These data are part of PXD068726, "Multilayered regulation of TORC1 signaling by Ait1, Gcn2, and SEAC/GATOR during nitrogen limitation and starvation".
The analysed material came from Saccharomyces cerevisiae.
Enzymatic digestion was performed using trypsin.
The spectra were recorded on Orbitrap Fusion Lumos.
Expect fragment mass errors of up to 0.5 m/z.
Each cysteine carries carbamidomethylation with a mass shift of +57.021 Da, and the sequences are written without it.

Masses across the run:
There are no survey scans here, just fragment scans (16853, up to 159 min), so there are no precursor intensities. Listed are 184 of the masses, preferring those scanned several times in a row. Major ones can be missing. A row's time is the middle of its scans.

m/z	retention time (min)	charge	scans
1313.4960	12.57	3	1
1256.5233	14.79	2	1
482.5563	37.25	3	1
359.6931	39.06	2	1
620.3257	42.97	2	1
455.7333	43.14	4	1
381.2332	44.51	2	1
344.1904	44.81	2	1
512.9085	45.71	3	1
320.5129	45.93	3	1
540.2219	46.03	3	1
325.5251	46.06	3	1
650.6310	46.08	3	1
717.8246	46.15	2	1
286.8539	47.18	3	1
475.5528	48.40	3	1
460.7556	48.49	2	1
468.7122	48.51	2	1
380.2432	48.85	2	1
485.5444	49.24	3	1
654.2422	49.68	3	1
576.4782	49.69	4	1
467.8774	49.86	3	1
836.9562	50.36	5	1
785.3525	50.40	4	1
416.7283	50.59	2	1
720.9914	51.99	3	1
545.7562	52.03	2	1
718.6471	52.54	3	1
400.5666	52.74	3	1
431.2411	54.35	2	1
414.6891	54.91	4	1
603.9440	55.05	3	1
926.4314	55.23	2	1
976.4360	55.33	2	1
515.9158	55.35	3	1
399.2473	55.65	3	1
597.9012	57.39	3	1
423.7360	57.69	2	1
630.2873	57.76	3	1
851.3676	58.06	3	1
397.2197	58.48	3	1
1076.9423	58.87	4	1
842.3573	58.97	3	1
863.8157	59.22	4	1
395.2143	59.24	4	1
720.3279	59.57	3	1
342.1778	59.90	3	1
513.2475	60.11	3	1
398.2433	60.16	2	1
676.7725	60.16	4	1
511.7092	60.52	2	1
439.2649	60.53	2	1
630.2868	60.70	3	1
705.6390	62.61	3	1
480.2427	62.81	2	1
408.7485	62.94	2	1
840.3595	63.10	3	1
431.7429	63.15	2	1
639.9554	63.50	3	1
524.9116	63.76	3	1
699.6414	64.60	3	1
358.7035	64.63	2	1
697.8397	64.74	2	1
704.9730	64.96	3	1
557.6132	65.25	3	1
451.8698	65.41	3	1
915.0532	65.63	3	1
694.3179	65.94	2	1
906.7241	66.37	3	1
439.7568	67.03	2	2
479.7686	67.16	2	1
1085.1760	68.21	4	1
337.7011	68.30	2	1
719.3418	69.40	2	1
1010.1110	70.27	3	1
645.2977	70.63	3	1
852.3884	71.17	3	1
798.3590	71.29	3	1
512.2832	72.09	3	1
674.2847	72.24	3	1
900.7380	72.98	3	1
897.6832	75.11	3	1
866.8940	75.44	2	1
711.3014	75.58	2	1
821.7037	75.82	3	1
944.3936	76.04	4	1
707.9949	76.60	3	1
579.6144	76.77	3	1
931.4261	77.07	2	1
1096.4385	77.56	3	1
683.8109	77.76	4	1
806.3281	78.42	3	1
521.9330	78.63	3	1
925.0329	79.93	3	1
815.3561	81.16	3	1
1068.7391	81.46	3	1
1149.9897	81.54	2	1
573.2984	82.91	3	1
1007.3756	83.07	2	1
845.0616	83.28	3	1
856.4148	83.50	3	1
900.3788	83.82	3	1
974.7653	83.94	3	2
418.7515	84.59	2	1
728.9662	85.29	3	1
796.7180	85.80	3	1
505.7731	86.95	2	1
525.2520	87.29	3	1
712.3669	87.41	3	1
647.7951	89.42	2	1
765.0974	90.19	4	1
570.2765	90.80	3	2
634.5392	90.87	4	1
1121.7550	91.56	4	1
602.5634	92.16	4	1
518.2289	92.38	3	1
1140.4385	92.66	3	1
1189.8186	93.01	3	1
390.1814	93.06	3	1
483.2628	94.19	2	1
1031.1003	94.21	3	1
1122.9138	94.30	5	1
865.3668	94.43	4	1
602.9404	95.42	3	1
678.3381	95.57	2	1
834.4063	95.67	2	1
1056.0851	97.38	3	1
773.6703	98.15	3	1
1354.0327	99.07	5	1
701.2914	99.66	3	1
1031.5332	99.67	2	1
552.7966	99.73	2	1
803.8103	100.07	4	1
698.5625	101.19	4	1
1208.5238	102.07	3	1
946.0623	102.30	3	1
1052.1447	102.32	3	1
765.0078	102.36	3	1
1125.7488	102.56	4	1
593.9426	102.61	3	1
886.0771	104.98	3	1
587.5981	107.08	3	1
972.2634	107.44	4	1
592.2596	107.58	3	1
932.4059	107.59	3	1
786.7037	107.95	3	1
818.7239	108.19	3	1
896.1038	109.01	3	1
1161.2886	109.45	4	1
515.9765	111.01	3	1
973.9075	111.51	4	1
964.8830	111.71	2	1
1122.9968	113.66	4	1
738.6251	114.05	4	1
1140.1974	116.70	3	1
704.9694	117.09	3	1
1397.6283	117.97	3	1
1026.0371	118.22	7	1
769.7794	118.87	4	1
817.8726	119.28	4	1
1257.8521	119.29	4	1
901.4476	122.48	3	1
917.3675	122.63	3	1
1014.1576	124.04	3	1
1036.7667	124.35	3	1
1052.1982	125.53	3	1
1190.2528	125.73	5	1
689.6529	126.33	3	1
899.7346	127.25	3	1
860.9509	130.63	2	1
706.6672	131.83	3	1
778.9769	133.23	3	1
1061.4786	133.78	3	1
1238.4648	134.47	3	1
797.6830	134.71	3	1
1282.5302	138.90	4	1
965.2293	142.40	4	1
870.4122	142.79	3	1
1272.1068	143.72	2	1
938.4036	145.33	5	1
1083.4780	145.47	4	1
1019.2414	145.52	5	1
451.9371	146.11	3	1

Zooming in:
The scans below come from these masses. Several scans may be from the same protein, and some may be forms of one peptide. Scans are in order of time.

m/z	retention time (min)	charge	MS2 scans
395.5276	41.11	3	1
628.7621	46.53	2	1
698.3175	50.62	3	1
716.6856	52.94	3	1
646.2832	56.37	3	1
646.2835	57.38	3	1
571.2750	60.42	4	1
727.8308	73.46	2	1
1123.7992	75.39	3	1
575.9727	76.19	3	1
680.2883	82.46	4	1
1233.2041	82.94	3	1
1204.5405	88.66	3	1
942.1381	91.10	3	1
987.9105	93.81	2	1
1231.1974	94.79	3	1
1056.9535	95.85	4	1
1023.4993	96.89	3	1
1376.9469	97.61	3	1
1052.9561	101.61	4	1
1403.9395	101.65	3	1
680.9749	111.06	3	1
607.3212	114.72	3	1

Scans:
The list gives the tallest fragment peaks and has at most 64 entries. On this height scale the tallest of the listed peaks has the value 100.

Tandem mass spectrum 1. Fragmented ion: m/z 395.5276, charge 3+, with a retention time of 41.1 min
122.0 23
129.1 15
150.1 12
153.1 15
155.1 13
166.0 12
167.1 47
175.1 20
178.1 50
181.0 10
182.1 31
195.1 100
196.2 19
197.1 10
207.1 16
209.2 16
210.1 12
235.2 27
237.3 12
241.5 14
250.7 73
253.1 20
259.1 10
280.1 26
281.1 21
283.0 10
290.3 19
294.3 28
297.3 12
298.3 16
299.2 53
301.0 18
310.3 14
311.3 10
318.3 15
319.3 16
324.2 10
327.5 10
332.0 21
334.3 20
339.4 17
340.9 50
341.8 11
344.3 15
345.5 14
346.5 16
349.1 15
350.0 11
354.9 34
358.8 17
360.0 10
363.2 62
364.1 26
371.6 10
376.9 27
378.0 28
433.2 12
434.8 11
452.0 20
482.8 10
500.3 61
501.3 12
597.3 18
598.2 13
Suggested sequence: GHVLT[Phospho]PHSTR - 99%
From: Protein LDB19 (LDB19, Q12502)
Fragment assignments:
- 167.1: a2
- 175.1: y1
- 182.1: y3^2+
- 195.1: b2
- 250.7: y4^2+
- 259.1: y2-NH3
- 294.3: b3 or b6-H3PO4^2+
- 299.2: y5^2+
- 340.9: y6-H3PO4^2+
- 500.3: y4
- 501.3: y4 isotope
- 597.3: y5

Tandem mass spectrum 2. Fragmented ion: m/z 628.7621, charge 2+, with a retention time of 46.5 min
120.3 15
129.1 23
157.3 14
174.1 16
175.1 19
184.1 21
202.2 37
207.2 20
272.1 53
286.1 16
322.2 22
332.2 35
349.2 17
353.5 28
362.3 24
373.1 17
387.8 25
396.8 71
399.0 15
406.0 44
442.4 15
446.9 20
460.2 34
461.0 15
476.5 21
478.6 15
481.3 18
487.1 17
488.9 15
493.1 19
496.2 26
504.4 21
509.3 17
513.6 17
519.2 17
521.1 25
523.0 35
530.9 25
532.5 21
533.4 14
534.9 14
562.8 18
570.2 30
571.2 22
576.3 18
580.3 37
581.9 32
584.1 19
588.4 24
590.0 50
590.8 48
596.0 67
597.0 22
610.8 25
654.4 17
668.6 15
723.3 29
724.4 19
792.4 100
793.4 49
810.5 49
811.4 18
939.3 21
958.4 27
Suggested sequence: NSFSS[Phospho]GHSTPR - 95%
From: Protein LDB19 (LDB19, Q12502)
Fragment assignments:
- 174.1: a2
- 175.1: y1
- 184.1: b2-H2O
- 202.2: b2
- 272.1: y2
- 332.2: b3-NH3
- 349.2: b3
- 373.1: y3
- 406.0: y8-H3PO4^2+
- 460.2: y4
- 523.0: y10-H3PO4^2+
- 654.4: y6
- 723.3: y7-H3PO4
- 810.5: y8-H3PO4
- 811.4: y8-H3PO4 isotope

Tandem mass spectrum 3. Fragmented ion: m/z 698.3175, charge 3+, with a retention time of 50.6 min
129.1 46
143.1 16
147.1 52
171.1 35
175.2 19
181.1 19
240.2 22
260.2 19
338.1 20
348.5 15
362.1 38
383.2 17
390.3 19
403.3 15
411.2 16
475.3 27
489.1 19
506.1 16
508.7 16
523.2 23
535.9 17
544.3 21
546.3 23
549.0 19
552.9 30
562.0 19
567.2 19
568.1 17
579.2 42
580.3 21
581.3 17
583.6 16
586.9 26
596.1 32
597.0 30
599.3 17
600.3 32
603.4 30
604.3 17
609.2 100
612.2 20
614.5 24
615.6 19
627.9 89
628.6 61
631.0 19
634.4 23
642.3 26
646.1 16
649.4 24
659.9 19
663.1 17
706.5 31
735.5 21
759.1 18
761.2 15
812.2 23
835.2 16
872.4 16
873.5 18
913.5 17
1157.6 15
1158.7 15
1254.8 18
Suggested sequence: AVS[Phospho]PTDSTPPSTHTEDSKR - 90%
From: Transposon Ty1-DR6 Gag-Pol polyprotein (TY1B-DR6, P0C2I3) (or a close relative)
Fragment assignments:
- 143.1: a2
- 171.1: b2
- 175.2: y1
- 240.2: b3-H3PO4
- 338.1: b3
- 390.3: y3
- 579.2: y10^2+
- 609.2: y17-H3PO4^3+
- 627.9: y11^2+
- 631.0: b13-H3PO4^2+
- 634.4: y5
- 735.5: y6
- 872.4: y7
- 1157.6: y10
- 1254.8: y11

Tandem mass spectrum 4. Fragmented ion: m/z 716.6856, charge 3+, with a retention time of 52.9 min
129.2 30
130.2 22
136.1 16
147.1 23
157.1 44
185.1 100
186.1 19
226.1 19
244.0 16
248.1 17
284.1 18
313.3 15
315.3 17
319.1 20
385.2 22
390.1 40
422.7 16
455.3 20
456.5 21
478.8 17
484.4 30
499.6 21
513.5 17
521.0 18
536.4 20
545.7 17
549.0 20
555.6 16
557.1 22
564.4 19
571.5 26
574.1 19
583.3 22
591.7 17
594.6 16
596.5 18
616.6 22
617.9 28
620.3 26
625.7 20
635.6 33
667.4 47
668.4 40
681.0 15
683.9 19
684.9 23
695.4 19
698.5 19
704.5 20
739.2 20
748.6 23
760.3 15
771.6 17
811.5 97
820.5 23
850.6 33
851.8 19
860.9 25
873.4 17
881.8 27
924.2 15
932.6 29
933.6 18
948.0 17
Suggested sequence: unassigned

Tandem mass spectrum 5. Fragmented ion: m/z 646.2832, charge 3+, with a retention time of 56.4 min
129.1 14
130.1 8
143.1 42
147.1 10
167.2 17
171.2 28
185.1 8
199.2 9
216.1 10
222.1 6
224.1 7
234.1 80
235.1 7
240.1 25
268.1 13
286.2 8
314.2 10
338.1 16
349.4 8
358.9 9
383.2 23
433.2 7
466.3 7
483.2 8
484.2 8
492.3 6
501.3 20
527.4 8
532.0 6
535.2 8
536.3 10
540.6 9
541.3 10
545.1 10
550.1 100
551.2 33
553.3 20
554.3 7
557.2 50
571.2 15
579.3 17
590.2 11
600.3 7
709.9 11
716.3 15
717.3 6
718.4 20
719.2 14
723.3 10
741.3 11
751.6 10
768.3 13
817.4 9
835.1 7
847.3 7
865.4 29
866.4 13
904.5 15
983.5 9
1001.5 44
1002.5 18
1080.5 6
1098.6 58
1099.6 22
Compared with scan 3, the neutral mass is about 156.10 Da lighter. The peaks in common include scan 3's b2 and b3. Shifted by that mass, divided by the ion's charge: that scan's y3 to 234.1 (y2 here), y6 to 579.3 (y5 here), y7 to 716.3 (y6 here), y10 to 1001.5 (y9 here), y10^2+ to 501.3 (y9^2+ here).
Suggested sequence: AVS[Phospho]PTDSTPPSTHTEDSK - 95%
From: Transposon Ty1-DR6 Gag-Pol polyprotein (TY1B-DR6, P0C2I3) (or a close relative)
Fragment assignments:
- 143.1: a2
- 147.1: y1
- 171.2: b2
- 234.1: y2
- 240.1: b3-H3PO4
- 338.1: b3
- 349.4: y3
- 358.9: y6^2+
- 492.3: y9-H2O^2+
- 501.3: y9^2+
- 536.3: b5
- 550.1: y10^2+
- 553.3: b6-H3PO4
- 554.3: b6-H3PO4 isotope
- 557.2: y16-H3PO4^3+
- 579.3: y5
- 600.3: y11^2+
- 716.3: y6
- 717.3: y6 isotope
- 741.3: b8-H3PO4
- 817.4: y7
- 835.1: y16-H3PO4^2+
- 847.3: b17-H3PO4^2+
- 904.5: y8
- 983.5: y9-H2O
- 1001.5: y9
- 1002.5: y9 isotope
- 1080.5: y10-H2O
- 1098.6: y10
- 1099.6: y10 isotope

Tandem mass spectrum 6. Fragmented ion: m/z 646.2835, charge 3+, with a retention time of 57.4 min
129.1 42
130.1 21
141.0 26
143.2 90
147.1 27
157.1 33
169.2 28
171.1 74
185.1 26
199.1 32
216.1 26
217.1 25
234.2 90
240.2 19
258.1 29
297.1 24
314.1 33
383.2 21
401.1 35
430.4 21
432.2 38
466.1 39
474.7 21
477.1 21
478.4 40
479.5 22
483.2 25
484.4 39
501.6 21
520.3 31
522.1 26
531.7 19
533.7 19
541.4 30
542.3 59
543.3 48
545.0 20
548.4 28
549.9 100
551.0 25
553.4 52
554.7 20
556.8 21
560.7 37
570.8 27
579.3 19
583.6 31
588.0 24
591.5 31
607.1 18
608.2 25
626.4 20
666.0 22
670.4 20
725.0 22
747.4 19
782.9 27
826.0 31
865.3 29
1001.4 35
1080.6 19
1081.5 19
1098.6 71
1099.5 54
Same precursor as scan 5. Recurring here: scan 5's b2, y1, y2, y5, y9, y10 and y10^2+.
Suggested sequence: AVS[Phospho]PTDSTPPSTHTEDSK - 90%; or AVSPTDST[Phospho]PPSTHTEDSK - 5%
These differ only in where the modification sits.
From: Transposon Ty1-DR6 Gag-Pol polyprotein (TY1B-DR6, P0C2I3) (or a close relative)
Fragment assignments (top candidate):
- 129.1: y1-H2O
- 143.2: a2
- 147.1: y1
- 171.1: b2
- 216.1: y2-H2O
- 234.2: y2
- 240.2: b3-H3PO4
- 478.4: y4
- 501.6: y9^2+ or y14^3+
- 549.9: y10^2+
- 560.7: b11^2+
- 579.3: y5
- 1001.4: y9
- 1081.5: y10-NH3
- 1098.6: y10
- 1099.5: y10 isotope

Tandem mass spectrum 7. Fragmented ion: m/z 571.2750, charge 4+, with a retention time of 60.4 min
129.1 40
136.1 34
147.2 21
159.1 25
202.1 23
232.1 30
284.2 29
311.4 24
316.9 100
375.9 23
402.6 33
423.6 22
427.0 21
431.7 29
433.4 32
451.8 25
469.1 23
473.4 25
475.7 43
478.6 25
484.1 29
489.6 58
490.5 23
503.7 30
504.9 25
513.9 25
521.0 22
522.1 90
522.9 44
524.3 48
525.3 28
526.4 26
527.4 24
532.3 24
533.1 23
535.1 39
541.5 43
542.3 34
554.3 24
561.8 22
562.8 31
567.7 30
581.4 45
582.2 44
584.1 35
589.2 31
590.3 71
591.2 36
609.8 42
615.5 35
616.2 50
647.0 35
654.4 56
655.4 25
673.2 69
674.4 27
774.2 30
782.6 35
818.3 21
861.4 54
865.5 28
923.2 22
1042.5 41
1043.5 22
Suggested sequence: KRSST[Phospho]PQISNIESTGSGGMHK - 50%; or KRSS[Phospho]TPQISNIESTGSGGMHK - 25%; or KRS[Phospho]STPQISNIESTGSGGMHK - 20%
These differ only in where the modification sits.
From: Transposon Ty1-DR6 Gag-Pol polyprotein (TY1B-DR6, P0C2I3) (or a close relative)
Fragment assignments (top candidate):
- 129.1: y1-H2O
- 147.2: y1
- 284.2: y2
- 431.7: b11^3+ or y9^2+
- 433.4: b7^2+
- 473.4: y14^3+
- 484.1: b9-H3PO4^2+
- 489.6: b8^2+
- 503.7: b13^3+
- 541.5: b10-H3PO4^2+
- 590.3: b10^2+
- 616.2: y6
- 647.0: b11^2+
- 673.2: y7
- 674.4: y7 isotope
- 774.2: y8
- 861.4: y9
- 865.5: b7

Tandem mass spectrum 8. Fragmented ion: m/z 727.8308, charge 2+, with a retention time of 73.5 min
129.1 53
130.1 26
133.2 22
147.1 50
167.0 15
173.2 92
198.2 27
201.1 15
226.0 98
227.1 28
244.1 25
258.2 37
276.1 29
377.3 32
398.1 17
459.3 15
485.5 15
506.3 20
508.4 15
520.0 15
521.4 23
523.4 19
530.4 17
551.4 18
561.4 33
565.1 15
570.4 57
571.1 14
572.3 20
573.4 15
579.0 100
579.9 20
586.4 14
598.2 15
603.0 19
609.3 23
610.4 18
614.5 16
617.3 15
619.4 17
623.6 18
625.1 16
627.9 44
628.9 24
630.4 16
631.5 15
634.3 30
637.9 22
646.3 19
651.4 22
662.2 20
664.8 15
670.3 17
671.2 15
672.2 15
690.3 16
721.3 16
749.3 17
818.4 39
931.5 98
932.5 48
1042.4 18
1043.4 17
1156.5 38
Suggested sequence: TVPQIS[Phospho]DQETEK - 99%
From: Transposon Ty1-DR6 Gag-Pol polyprotein (TY1B-DR6, P0C2I3) (or a close relative)
Fragment assignments:
- 129.1: y1-H2O
- 147.1: y1
- 173.2: a2
- 201.1: b2
- 276.1: y2
- 377.3: y3
- 398.1: a4
- 506.3: y4
- 521.4: b5-H2O
- 530.4: y9-H3PO4^2+
- 579.0: y10-H3PO4^2+ or y9^2+
- 617.3: y5-NH3
- 627.9: y10^2+
- 634.3: y5
- 749.3: y6
- 818.4: y7-H3PO4
- 931.5: y8-H3PO4
- 932.5: y8-H3PO4 isotope
- 1156.5: y10-H3PO4

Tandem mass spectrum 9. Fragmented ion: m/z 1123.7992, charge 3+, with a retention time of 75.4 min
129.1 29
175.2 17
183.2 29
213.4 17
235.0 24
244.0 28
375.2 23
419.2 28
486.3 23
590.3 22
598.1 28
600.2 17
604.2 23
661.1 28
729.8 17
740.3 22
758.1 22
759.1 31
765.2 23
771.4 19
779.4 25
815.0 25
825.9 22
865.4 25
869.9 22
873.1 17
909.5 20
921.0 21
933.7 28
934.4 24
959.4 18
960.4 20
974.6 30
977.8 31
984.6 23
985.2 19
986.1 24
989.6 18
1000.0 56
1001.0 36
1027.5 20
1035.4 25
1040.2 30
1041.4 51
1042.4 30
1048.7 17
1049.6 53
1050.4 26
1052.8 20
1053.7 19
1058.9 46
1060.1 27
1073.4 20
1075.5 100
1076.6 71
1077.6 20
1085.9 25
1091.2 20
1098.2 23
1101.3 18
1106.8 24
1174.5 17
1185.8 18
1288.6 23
Suggested sequence: DFRHSDS[Phospho]YS[Phospho]ENETNHTNVPISSTGGTNNK via the M+1 peak - 15%; or DFRHSDSY[Phospho]S[Phospho]ENETNHTNVPISSTGGTNNK via the M+1 peak - 15%; or DFRHSDS[Phospho]Y[Phospho]SENETNHTNVPISSTGGTNNK via the M+1 peak - 15%; or DFRHS[Phospho]DS[Phospho]YSENETNHTNVPISSTGGTNNK via the M+1 peak - 10%; or none of these - 45%
These differ only in where the modification sits.
From: Transposon Ty1-DR6 Gag-Pol polyprotein (TY1B-DR6, P0C2I3) (or a close relative), if the peptide is right
Fragment assignments (top candidate):
- 129.1: y1-H2O
- 235.0: a2
- 375.2: y3
- 419.2: b3
- 590.3: y6
- 740.3: b6-H2O
- 758.1: b6
- 865.4: y9
- 873.1: b14-H3PO4^2+
- 909.5: y24^3+
- 960.4: y10-H2O
- 1075.5: y11
- 1076.6: y11 isotope
- 1091.2: p-H3PO4^3+
- 1098.2: b17^2+ or b18-H3PO4^2+
- 1174.5: y12
- 1288.6: y13

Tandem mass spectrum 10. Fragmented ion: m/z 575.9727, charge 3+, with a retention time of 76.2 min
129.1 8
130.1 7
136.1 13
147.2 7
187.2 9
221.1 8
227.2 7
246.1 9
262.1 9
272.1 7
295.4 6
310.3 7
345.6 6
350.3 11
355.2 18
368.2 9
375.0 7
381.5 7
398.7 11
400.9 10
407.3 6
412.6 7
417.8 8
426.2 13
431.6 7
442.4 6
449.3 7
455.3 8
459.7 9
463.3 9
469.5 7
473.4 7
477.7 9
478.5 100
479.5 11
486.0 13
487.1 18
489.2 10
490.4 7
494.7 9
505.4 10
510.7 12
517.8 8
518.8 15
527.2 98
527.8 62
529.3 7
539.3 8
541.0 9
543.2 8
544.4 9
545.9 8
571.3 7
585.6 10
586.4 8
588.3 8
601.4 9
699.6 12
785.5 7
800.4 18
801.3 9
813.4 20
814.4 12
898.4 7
Suggested sequence: SRINNNNLPDVNIDK - 99%
From: MICOS complex subunit MIC60 (MIC60, P36112)
Fragment assignments:
- 129.1: y1-H2O
- 147.2: y1
- 262.1: y2
- 350.3: b6^2+
- 400.9: y7^2+
- 407.3: b7^2+
- 489.2: y4
- 505.4: y9-H2O^2+
- 588.3: y5
- 800.4: y7
- 801.3: y7 isotope
- 813.4: b7
- 814.4: b7 isotope

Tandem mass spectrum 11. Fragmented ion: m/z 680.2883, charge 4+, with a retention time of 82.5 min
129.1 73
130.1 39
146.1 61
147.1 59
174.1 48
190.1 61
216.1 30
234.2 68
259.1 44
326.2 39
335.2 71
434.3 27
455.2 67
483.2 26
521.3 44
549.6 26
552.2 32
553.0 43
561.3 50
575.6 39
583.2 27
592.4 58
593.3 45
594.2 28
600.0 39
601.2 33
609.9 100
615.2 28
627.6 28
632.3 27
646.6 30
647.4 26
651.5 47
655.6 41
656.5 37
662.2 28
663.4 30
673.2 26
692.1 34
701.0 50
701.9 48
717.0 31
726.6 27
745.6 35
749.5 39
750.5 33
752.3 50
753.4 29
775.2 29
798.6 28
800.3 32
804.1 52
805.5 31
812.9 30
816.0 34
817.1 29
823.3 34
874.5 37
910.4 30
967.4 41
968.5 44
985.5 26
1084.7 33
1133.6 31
Suggested sequence: MES[Phospho]QQLSQHS[Phospho]PISHGSACASVTSK via the M+1 peak - 40%; or MESQQLS[Phospho]QHS[Phospho]PISHGSACASVTSK via the M+1 peak - 20%; or MESQQLSQHS[Phospho]PIS[Phospho]HGSACASVTSK via the M+1 peak - 10%; or MES[Phospho]QQLS[Phospho]QHSPISHGSACASVTSK via the M+1 peak - 10%
These differ only in where the modification sits.
From: Transposon Ty1-DR6 Gag-Pol polyprotein (TY1B-DR6, P0C2I3) (or a close relative)
Fragment assignments (top candidate):
- 129.1: y1-H2O
- 147.1: y1
- 234.2: y2
- 335.2: y3
- 434.3: y4
- 521.3: y5
- 592.4: y6
- 609.9: b10-H3PO4^2+
- 632.3: b16^3+
- 655.6: p-H3PO4^4+
- 752.3: y7
- 753.4: y7 isotope
- 798.6: b13-H2O^2+
- 823.3: y8
- 910.4: y9
- 967.4: y10

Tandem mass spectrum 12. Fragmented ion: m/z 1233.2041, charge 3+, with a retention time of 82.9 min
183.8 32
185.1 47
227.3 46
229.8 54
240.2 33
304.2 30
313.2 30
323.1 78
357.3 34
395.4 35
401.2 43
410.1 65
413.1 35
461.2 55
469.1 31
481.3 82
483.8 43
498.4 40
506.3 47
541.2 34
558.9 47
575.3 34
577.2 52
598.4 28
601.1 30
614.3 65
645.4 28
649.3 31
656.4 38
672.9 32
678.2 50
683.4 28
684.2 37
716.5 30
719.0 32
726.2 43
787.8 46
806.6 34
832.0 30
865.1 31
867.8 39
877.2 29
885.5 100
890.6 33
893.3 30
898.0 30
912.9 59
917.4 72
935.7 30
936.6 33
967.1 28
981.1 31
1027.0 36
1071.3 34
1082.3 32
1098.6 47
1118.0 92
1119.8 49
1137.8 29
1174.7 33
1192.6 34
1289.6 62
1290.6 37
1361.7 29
Suggested sequence: ENSTEAS[Phospho]PSTDASAAPAATAPEGSQPQEEQTATTER - 20%; or ENSTEASPSTDAS[Phospho]AAPAATAPEGSQPQEEQTATTER - 15%; or ENSTEASPSTDASAAPAAT[Phospho]APEGSQPQEEQTATTER - 10%; or ENS[Phospho]TEASPSTDASAAPAATAPEGSQPQEEQTATTER - 10%; or none of these - 45%
These differ only in where the modification sits.
From: UV excision repair protein RAD23 (RAD23, P32628), if the peptide is right
Fragment assignments (top candidate):
- 304.2: y2
- 506.3: y4
- 577.2: y5
- 645.4: y11^2+
- 678.2: y6
- 806.6: y7
- 935.7: y8
- 1192.6: y10
- 1289.6: y11
- 1290.6: y11 isotope

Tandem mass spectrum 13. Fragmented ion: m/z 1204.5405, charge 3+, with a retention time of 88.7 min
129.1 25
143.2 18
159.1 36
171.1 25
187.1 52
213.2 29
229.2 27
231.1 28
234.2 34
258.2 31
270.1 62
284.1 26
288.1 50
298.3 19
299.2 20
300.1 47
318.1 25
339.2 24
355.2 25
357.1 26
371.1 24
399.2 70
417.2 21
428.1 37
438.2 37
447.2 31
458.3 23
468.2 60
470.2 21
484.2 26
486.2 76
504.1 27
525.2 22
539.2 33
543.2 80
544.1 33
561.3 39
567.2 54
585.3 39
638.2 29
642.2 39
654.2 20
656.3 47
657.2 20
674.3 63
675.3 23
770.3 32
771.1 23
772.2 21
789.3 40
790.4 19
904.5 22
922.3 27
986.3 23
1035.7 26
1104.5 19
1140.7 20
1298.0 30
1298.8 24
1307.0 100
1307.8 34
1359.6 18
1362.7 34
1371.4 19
Suggested sequence: DATESVAVEPSNEDVKPEEKGS[Phospho]EAEDDINNVSK - 85%; or DATESVAVEPS[Phospho]NEDVKPEEKGSEAEDDINNVSK - 10%
These differ only in where the modification sits.
From: Chitin biosynthesis protein CHS5 (CHS5, Q12114)
Fragment assignments (top candidate):
- 129.1: y1-H2O
- 159.1: a2
- 187.1: b2
- 234.2: y2
- 270.1: b3-H2O
- 288.1: b3
- 417.2: b4
- 447.2: y4
- 486.2: b5-H2O
- 504.1: b5
- 561.3: y5
- 585.3: b6-H2O
- 656.3: b7-H2O
- 657.2: b7-H2O isotope
- 674.3: b7 or y6
- 789.3: y7
- 790.4: y7 isotope
- 904.5: y8
- 922.3: y16^2+ or y17-H3PO4^2+
- 1035.7: y19-H3PO4^2+
- 1104.5: y10
- 1307.0: y23^2+
- 1359.6: y13-H3PO4

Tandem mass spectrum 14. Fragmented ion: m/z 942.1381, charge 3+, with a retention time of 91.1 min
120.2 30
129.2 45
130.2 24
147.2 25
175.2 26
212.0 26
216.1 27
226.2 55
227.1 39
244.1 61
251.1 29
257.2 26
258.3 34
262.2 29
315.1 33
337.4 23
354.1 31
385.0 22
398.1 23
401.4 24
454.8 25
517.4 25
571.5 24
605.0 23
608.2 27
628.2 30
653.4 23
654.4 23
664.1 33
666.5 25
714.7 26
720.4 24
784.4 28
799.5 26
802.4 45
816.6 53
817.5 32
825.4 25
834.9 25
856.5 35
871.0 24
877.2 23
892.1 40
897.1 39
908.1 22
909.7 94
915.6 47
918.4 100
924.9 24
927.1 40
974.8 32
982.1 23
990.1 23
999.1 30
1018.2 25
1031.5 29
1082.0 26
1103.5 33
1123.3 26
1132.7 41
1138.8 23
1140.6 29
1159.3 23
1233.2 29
Suggested sequence: not identified

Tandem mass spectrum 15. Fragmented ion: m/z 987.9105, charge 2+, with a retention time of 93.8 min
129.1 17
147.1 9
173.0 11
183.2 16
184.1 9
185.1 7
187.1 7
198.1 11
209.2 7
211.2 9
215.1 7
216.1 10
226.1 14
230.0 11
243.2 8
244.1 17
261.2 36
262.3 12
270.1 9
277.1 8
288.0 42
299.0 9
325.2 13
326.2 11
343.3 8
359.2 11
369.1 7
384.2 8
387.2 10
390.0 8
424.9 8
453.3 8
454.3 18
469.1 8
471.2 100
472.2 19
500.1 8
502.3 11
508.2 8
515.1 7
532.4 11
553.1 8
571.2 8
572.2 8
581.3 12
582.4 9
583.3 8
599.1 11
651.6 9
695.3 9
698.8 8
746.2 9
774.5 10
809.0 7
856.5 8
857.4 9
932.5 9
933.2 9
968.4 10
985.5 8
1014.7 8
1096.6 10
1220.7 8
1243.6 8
Suggested sequence: DGDVDNFEES[Phospho]STQPINK - 45%; or DGDVDNFEESS[Phospho]TQPINK - 40%; or DGDVDNFEESST[Phospho]QPINK - 15%
These differ only in where the modification sits.
From: Chitin synthase 3 (CHS3, P29465)
Fragment assignments (top candidate):
- 129.1: y1-H2O
- 147.1: y1
- 173.0: b2
- 243.2: y2-H2O
- 244.1: y2-NH3
- 261.2: y2
- 270.1: b3-H2O
- 288.0: b3
- 359.2: a4
- 369.1: b4-H2O
- 387.2: b4
- 453.3: y4-H2O
- 454.3: y4-NH3
- 471.2: y4
- 472.2: y4 isotope
- 502.3: b5
- 581.3: y5-H2O
- 599.1: b6-NH3 or y5
- 746.2: b7-NH3
- 856.5: y8-H3PO4
- 985.5: y9-H3PO4

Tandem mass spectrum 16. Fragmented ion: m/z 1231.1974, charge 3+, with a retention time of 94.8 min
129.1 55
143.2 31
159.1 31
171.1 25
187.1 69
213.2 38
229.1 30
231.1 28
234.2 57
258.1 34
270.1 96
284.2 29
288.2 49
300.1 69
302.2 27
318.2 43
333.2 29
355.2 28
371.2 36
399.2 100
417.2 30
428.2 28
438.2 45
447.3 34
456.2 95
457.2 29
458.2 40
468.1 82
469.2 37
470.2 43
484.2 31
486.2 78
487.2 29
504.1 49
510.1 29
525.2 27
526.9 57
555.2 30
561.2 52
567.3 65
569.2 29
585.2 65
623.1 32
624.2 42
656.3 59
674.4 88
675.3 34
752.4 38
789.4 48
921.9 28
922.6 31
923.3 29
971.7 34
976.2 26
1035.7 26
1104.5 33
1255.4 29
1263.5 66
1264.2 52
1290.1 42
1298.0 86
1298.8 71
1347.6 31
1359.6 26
Relative to scan 13, this peptide measures about 79.97 Da heavier. Shared peaks include scan 13's b2, b3, b4, y2, y4, y5, y7 and y10.
Suggested sequence: DATESVAVEPS[Phospho]NEDVKPEEKGS[Phospho]EAEDDINNVSK - 98%
From: Chitin biosynthesis protein CHS5 (CHS5, Q12114)
Fragment assignments:
- 129.1: y1-H2O
- 159.1: a2
- 187.1: b2
- 234.2: y2
- 288.2: b3
- 302.2: b6^2+
- 333.2: y3
- 399.2: b4-H2O
- 417.2: b4
- 447.3: y4
- 486.2: b5-H2O
- 487.2: b5-H2O isotope
- 561.2: y5
- 674.4: y6
- 675.3: y6 isotope
- 789.4: y7
- 922.6: y16^2+
- 1035.7: y19-H3PO4^2+
- 1104.5: y10
- 1263.5: y22^2+ or b12-NH3
- 1359.6: y13-H3PO4

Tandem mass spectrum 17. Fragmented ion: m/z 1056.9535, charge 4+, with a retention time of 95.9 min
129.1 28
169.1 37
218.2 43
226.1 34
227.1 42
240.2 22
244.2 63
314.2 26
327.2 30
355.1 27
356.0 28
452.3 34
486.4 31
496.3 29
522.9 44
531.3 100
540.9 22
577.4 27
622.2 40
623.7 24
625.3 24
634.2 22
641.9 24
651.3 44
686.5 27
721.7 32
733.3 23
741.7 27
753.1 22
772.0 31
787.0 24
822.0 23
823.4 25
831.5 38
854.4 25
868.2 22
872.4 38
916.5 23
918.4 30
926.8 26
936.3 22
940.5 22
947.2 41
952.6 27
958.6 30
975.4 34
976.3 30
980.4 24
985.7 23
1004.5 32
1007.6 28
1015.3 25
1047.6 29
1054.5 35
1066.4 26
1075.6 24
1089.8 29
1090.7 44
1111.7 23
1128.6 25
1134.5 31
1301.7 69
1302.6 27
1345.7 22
Suggested sequence: ENEPVAEVADENKM[Oxidation]PEDTTDVEQVAS[Phospho]PNDNESNPSEAK - 65%; or ENEPVAEVADENKM[Oxidation]PEDT[Phospho]TDVEQVASPNDNESNPSEAK - 15%; or ENEPVAEVADENKM[Oxidation]PEDTT[Phospho]DVEQVASPNDNESNPSEAK - 10%
These differ only in where the modification sits.
From: Chitin biosynthesis protein CHS5 (CHS5, Q12114)
Fragment assignments (top candidate):
- 129.1: y1-H2O
- 218.2: y2
- 226.1: b2-H2O
- 244.2: b2
- 355.1: b3-H2O
- 452.3: b4-H2O
- 531.3: y5
- 622.2: b6-H2O
- 651.3: y12^2+
- 787.0: b14^2+
- 975.4: y9
- 1054.5: b10
- 1090.7: y10
- 1301.7: y12
- 1302.6: y12 isotope

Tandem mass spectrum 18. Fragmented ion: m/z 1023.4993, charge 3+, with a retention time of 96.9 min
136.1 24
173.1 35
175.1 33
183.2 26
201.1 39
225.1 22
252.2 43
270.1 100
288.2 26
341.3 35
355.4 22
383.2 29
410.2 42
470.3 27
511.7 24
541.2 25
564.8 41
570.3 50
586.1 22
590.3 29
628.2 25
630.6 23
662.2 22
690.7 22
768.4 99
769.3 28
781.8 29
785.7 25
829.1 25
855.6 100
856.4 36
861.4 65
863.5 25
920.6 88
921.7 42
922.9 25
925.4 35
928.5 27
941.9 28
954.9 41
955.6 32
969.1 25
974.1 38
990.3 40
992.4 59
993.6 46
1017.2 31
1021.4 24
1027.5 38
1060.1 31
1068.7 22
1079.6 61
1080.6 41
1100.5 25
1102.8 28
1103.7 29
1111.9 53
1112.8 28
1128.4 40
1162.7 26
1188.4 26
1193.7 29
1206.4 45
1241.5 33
Suggested sequence: LSSLSASTSNIS[Phospho]PSTSSTSISHSPTPANLR via the M+1 peak - 80%; or none of these - 20%
From: Protein LDB19 (LDB19, Q12502), if the peptide is right
Fragment assignments:
- 173.1: a2
- 175.1: y1
- 201.1: b2
- 270.1: b3-H2O or y2-H2O
- 288.2: y2
- 383.2: b4-H2O
- 470.3: b5-H2O
- 541.2: b6-H2O
- 570.3: y5
- 628.2: b7-H2O
- 768.4: y7
- 769.3: y7 isotope
- 855.6: y8
- 856.4: y8 isotope
- 920.6: y18^2+
- 990.3: p-H3PO4^3+
- 992.4: y9
- 1017.2: p-H2O^3+
- 1068.7: y21-H3PO4^2+
- 1079.6: y10
- 1080.6: y10 isotope
- 1162.7: y23-H3PO4^2+

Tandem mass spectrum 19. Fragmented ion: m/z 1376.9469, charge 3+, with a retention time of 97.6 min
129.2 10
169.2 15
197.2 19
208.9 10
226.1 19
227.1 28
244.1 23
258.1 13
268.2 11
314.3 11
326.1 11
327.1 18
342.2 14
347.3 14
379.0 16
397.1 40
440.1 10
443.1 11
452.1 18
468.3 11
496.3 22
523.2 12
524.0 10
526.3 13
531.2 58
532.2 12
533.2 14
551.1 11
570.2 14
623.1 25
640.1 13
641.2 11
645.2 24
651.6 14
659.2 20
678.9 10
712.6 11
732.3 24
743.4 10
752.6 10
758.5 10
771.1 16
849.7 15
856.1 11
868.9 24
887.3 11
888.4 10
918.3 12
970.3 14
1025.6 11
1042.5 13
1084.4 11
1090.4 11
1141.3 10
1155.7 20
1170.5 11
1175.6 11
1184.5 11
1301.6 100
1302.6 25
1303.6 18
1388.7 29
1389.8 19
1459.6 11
Suggested sequence: ENEPVAEVADENKMPEDTTDVEQVASPNDNESNPSEAK - 90%
From: Chitin biosynthesis protein CHS5 (CHS5, Q12114)
Fragment assignments:
- 129.2: y1-H2O
- 226.1: b2-H2O
- 227.1: b2-NH3
- 244.1: b2
- 347.3: y3
- 531.2: y5
- 532.2: y5 isotope
- 640.1: b6
- 645.2: y6
- 732.3: y7
- 1090.4: y10
- 1301.6: y12
- 1302.6: y12 isotope
- 1388.7: y13
- 1389.8: y13 isotope
- 1459.6: y14

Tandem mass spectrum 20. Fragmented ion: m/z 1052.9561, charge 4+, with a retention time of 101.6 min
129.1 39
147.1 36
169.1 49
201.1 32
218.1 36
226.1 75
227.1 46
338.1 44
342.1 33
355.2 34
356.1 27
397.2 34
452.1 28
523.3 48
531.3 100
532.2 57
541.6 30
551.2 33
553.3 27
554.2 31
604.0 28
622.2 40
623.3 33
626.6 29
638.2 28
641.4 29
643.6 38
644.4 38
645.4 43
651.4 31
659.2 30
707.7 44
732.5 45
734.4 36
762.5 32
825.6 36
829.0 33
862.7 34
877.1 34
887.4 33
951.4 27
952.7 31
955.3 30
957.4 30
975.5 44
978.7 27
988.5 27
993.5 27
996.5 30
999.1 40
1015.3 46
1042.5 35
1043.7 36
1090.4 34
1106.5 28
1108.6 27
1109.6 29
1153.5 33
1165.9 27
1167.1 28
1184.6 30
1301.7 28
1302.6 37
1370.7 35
Compared with scan 19, this peptide measures about 79.98 Da heavier. Recurring here: that scan's y5, y6, y7, y10 and y12.
Suggested sequence: ENEPVAEVADENKMPEDTTDVEQVAS[Phospho]PNDNESNPSEAK - 55%; or ENEPVAEVADENKMPEDT[Phospho]TDVEQVASPNDNESNPSEAK - 20%; or ENEPVAEVADENKMPEDTT[Phospho]DVEQVASPNDNESNPSEAK - 15%
These differ only in where the modification sits.
From: Chitin biosynthesis protein CHS5 (CHS5, Q12114)
Fragment assignments (top candidate):
- 129.1: y1-H2O
- 147.1: y1
- 218.1: y2
- 226.1: b2-H2O
- 355.2: b3-H2O
- 452.1: b4-H2O
- 531.3: y5
- 551.2: b5-H2O
- 645.4: y6
- 651.4: y12^2+
- 732.5: y7
- 957.4: y9-H2O
- 975.5: y9
- 1090.4: y10
- 1106.5: y20^2+
- 1301.7: y12

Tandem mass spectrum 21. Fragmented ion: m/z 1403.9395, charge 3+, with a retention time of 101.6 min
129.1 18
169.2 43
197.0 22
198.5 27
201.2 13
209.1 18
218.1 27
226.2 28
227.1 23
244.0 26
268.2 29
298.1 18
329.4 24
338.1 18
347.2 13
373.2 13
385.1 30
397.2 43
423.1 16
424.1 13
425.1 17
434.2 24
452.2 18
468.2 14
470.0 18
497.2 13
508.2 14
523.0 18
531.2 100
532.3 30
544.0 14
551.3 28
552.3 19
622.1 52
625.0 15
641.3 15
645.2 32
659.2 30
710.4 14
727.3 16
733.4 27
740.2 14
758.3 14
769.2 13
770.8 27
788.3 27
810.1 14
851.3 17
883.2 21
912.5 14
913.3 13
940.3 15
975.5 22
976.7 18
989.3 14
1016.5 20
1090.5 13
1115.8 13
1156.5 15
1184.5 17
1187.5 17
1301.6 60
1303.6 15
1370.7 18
Suggested sequence: ENEPVAEVADENKMPEDTTDVEQVAS[Phospho]PNDNESNPSEAK via the M+1 peak - 80%; or none of these - 20%
From: Chitin biosynthesis protein CHS5 (CHS5, Q12114), if the peptide is right
Fragment assignments:
- 129.1: y1-H2O
- 218.1: y2
- 244.0: b2
- 347.2: y3
- 373.2: b3
- 385.1: b7^2+
- 434.2: y4
- 452.2: b4-H2O
- 531.2: y5
- 532.3: y5 isotope
- 645.2: y6
- 769.2: b7
- 851.3: b8-NH3
- 975.5: y9
- 1090.5: y10
- 1156.5: y21^2+
- 1301.6: y12

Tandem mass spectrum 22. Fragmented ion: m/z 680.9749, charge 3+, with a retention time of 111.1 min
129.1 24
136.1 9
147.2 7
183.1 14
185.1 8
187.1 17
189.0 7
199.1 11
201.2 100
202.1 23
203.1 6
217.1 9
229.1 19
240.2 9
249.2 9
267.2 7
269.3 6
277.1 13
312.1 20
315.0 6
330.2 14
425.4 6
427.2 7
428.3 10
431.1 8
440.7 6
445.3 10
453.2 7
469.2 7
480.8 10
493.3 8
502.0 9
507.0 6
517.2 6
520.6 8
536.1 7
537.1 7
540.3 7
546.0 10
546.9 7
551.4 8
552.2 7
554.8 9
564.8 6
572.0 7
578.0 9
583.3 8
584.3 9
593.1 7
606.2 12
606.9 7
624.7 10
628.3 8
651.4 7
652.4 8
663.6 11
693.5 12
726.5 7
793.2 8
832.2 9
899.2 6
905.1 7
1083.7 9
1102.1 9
Suggested sequence: unidentified

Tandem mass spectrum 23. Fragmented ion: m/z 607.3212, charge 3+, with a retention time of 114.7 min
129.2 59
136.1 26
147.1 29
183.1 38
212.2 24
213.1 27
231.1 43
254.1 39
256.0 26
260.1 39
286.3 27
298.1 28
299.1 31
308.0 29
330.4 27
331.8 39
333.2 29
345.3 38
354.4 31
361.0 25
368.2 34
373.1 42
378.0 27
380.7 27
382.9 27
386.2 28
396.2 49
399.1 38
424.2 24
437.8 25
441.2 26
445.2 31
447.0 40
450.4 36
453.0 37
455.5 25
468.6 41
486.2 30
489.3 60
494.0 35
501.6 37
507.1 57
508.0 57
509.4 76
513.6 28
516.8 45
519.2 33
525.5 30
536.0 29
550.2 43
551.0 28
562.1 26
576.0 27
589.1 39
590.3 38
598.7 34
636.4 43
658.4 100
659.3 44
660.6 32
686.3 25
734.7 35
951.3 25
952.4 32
Suggested sequence: RPLS[Phospho]AESNNIGDILLK - 80%; or RPLSAES[Phospho]NNIGDILLK - 15%
These differ only in where the modification sits.
From: Serine/threonine-protein kinase STE11 (STE11, P23561)
Fragment assignments (top candidate):
- 129.2: a1 or y1-H2O
- 147.1: y1
- 254.1: b2
- 260.1: y2
- 373.1: y3
- 386.2: y7^2+
- 468.6: b8^2+
- 486.2: y4
- 525.5: b9^2+
- 658.4: y6
- 659.3: y6 isotope
- 951.3: b9-H3PO4

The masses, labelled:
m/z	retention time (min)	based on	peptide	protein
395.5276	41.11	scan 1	GHVLT[Phospho]PHSTR	LDB19
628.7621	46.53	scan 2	NSFSS[Phospho]GHSTPR	LDB19
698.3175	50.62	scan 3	AVS[Phospho]PTDSTPPSTHTEDSKR	TY1B-DR6 (or a close relative)
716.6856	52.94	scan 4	unknown	-
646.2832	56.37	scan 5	AVS[Phospho]PTDSTPPSTHTEDSK	TY1B-DR6 (or a close relative)
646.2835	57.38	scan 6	AVS[Phospho]PTDSTPPSTHTEDSK (site uncertain)	TY1B-DR6 (or a close relative)
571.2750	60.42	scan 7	KRSST[Phospho]PQISNIESTGSGGMHK (site uncertain)	TY1B-DR6 (or a close relative)
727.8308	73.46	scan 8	TVPQIS[Phospho]DQETEK	TY1B-DR6 (or a close relative)
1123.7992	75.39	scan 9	DFRHSDS[Phospho]YS[Phospho]ENETNHTNVPISSTGGTNNK via the M+1 peak (only a guess)	TY1B-DR6 (or a close relative), if the peptide is right
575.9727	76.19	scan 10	SRINNNNLPDVNIDK	MIC60
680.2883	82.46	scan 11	MES[Phospho]QQLSQHS[Phospho]PISHGSACASVTSK via the M+1 peak (site uncertain)	TY1B-DR6 (or a close relative)
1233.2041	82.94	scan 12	ENSTEAS[Phospho]PSTDASAAPAATAPEGSQPQEEQTATTER (only a guess)	RAD23, if the peptide is right
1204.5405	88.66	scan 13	DATESVAVEPSNEDVKPEEKGS[Phospho]EAEDDINNVSK (site uncertain)	CHS5
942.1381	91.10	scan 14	unknown	-
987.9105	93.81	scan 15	DGDVDNFEES[Phospho]STQPINK (site uncertain)	CHS3
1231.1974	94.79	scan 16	DATESVAVEPS[Phospho]NEDVKPEEKGS[Phospho]EAEDDINNVSK	CHS5
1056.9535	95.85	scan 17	ENEPVAEVADENKM[Oxidation]PEDTTDVEQVAS[Phospho]PNDNESNPSEAK (site uncertain)	CHS5
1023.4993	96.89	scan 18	LSSLSASTSNIS[Phospho]PSTSSTSISHSPTPANLR via the M+1 peak (uncertain)	LDB19, if the peptide is right
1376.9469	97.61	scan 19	ENEPVAEVADENKMPEDTTDVEQVASPNDNESNPSEAK	CHS5
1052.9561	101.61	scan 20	ENEPVAEVADENKMPEDTTDVEQVAS[Phospho]PNDNESNPSEAK (site uncertain)	CHS5
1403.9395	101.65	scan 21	ENEPVAEVADENKMPEDTTDVEQVAS[Phospho]PNDNESNPSEAK via the M+1 peak (uncertain)	CHS5, if the peptide is right
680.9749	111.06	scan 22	unknown	-
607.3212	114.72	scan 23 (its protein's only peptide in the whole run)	RPLS[Phospho]AESNNIGDILLK (site uncertain)	STE11 (rests on one peptide)

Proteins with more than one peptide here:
- Scans 1 and 2: 2 peptides of Protein LDB19 (LDB19, Q12502). These scans cover residues 237-247 and 791-800 of its 818 residues. Scan 18 may belong here too.
- Scans 3, 5, 6, 7, 8 and 11: 5 peptides of Transposon Ty1-DR6 Gag-Pol polyprotein (TY1B-DR6, P0C2I3). These scans cover residues 1-24, 958-976, 1002-1022 and 1076-1087 of its 1755 residues. Each could also come from a close relative. Scan 9 may belong here too.
- Scans 13, 16, 17, 19 and 20: 2 peptides of Chitin biosynthesis protein CHS5 (CHS5, Q12114). These scans cover residues 287-324 and 569-601 of its 671 residues. Scan 21 may belong here too.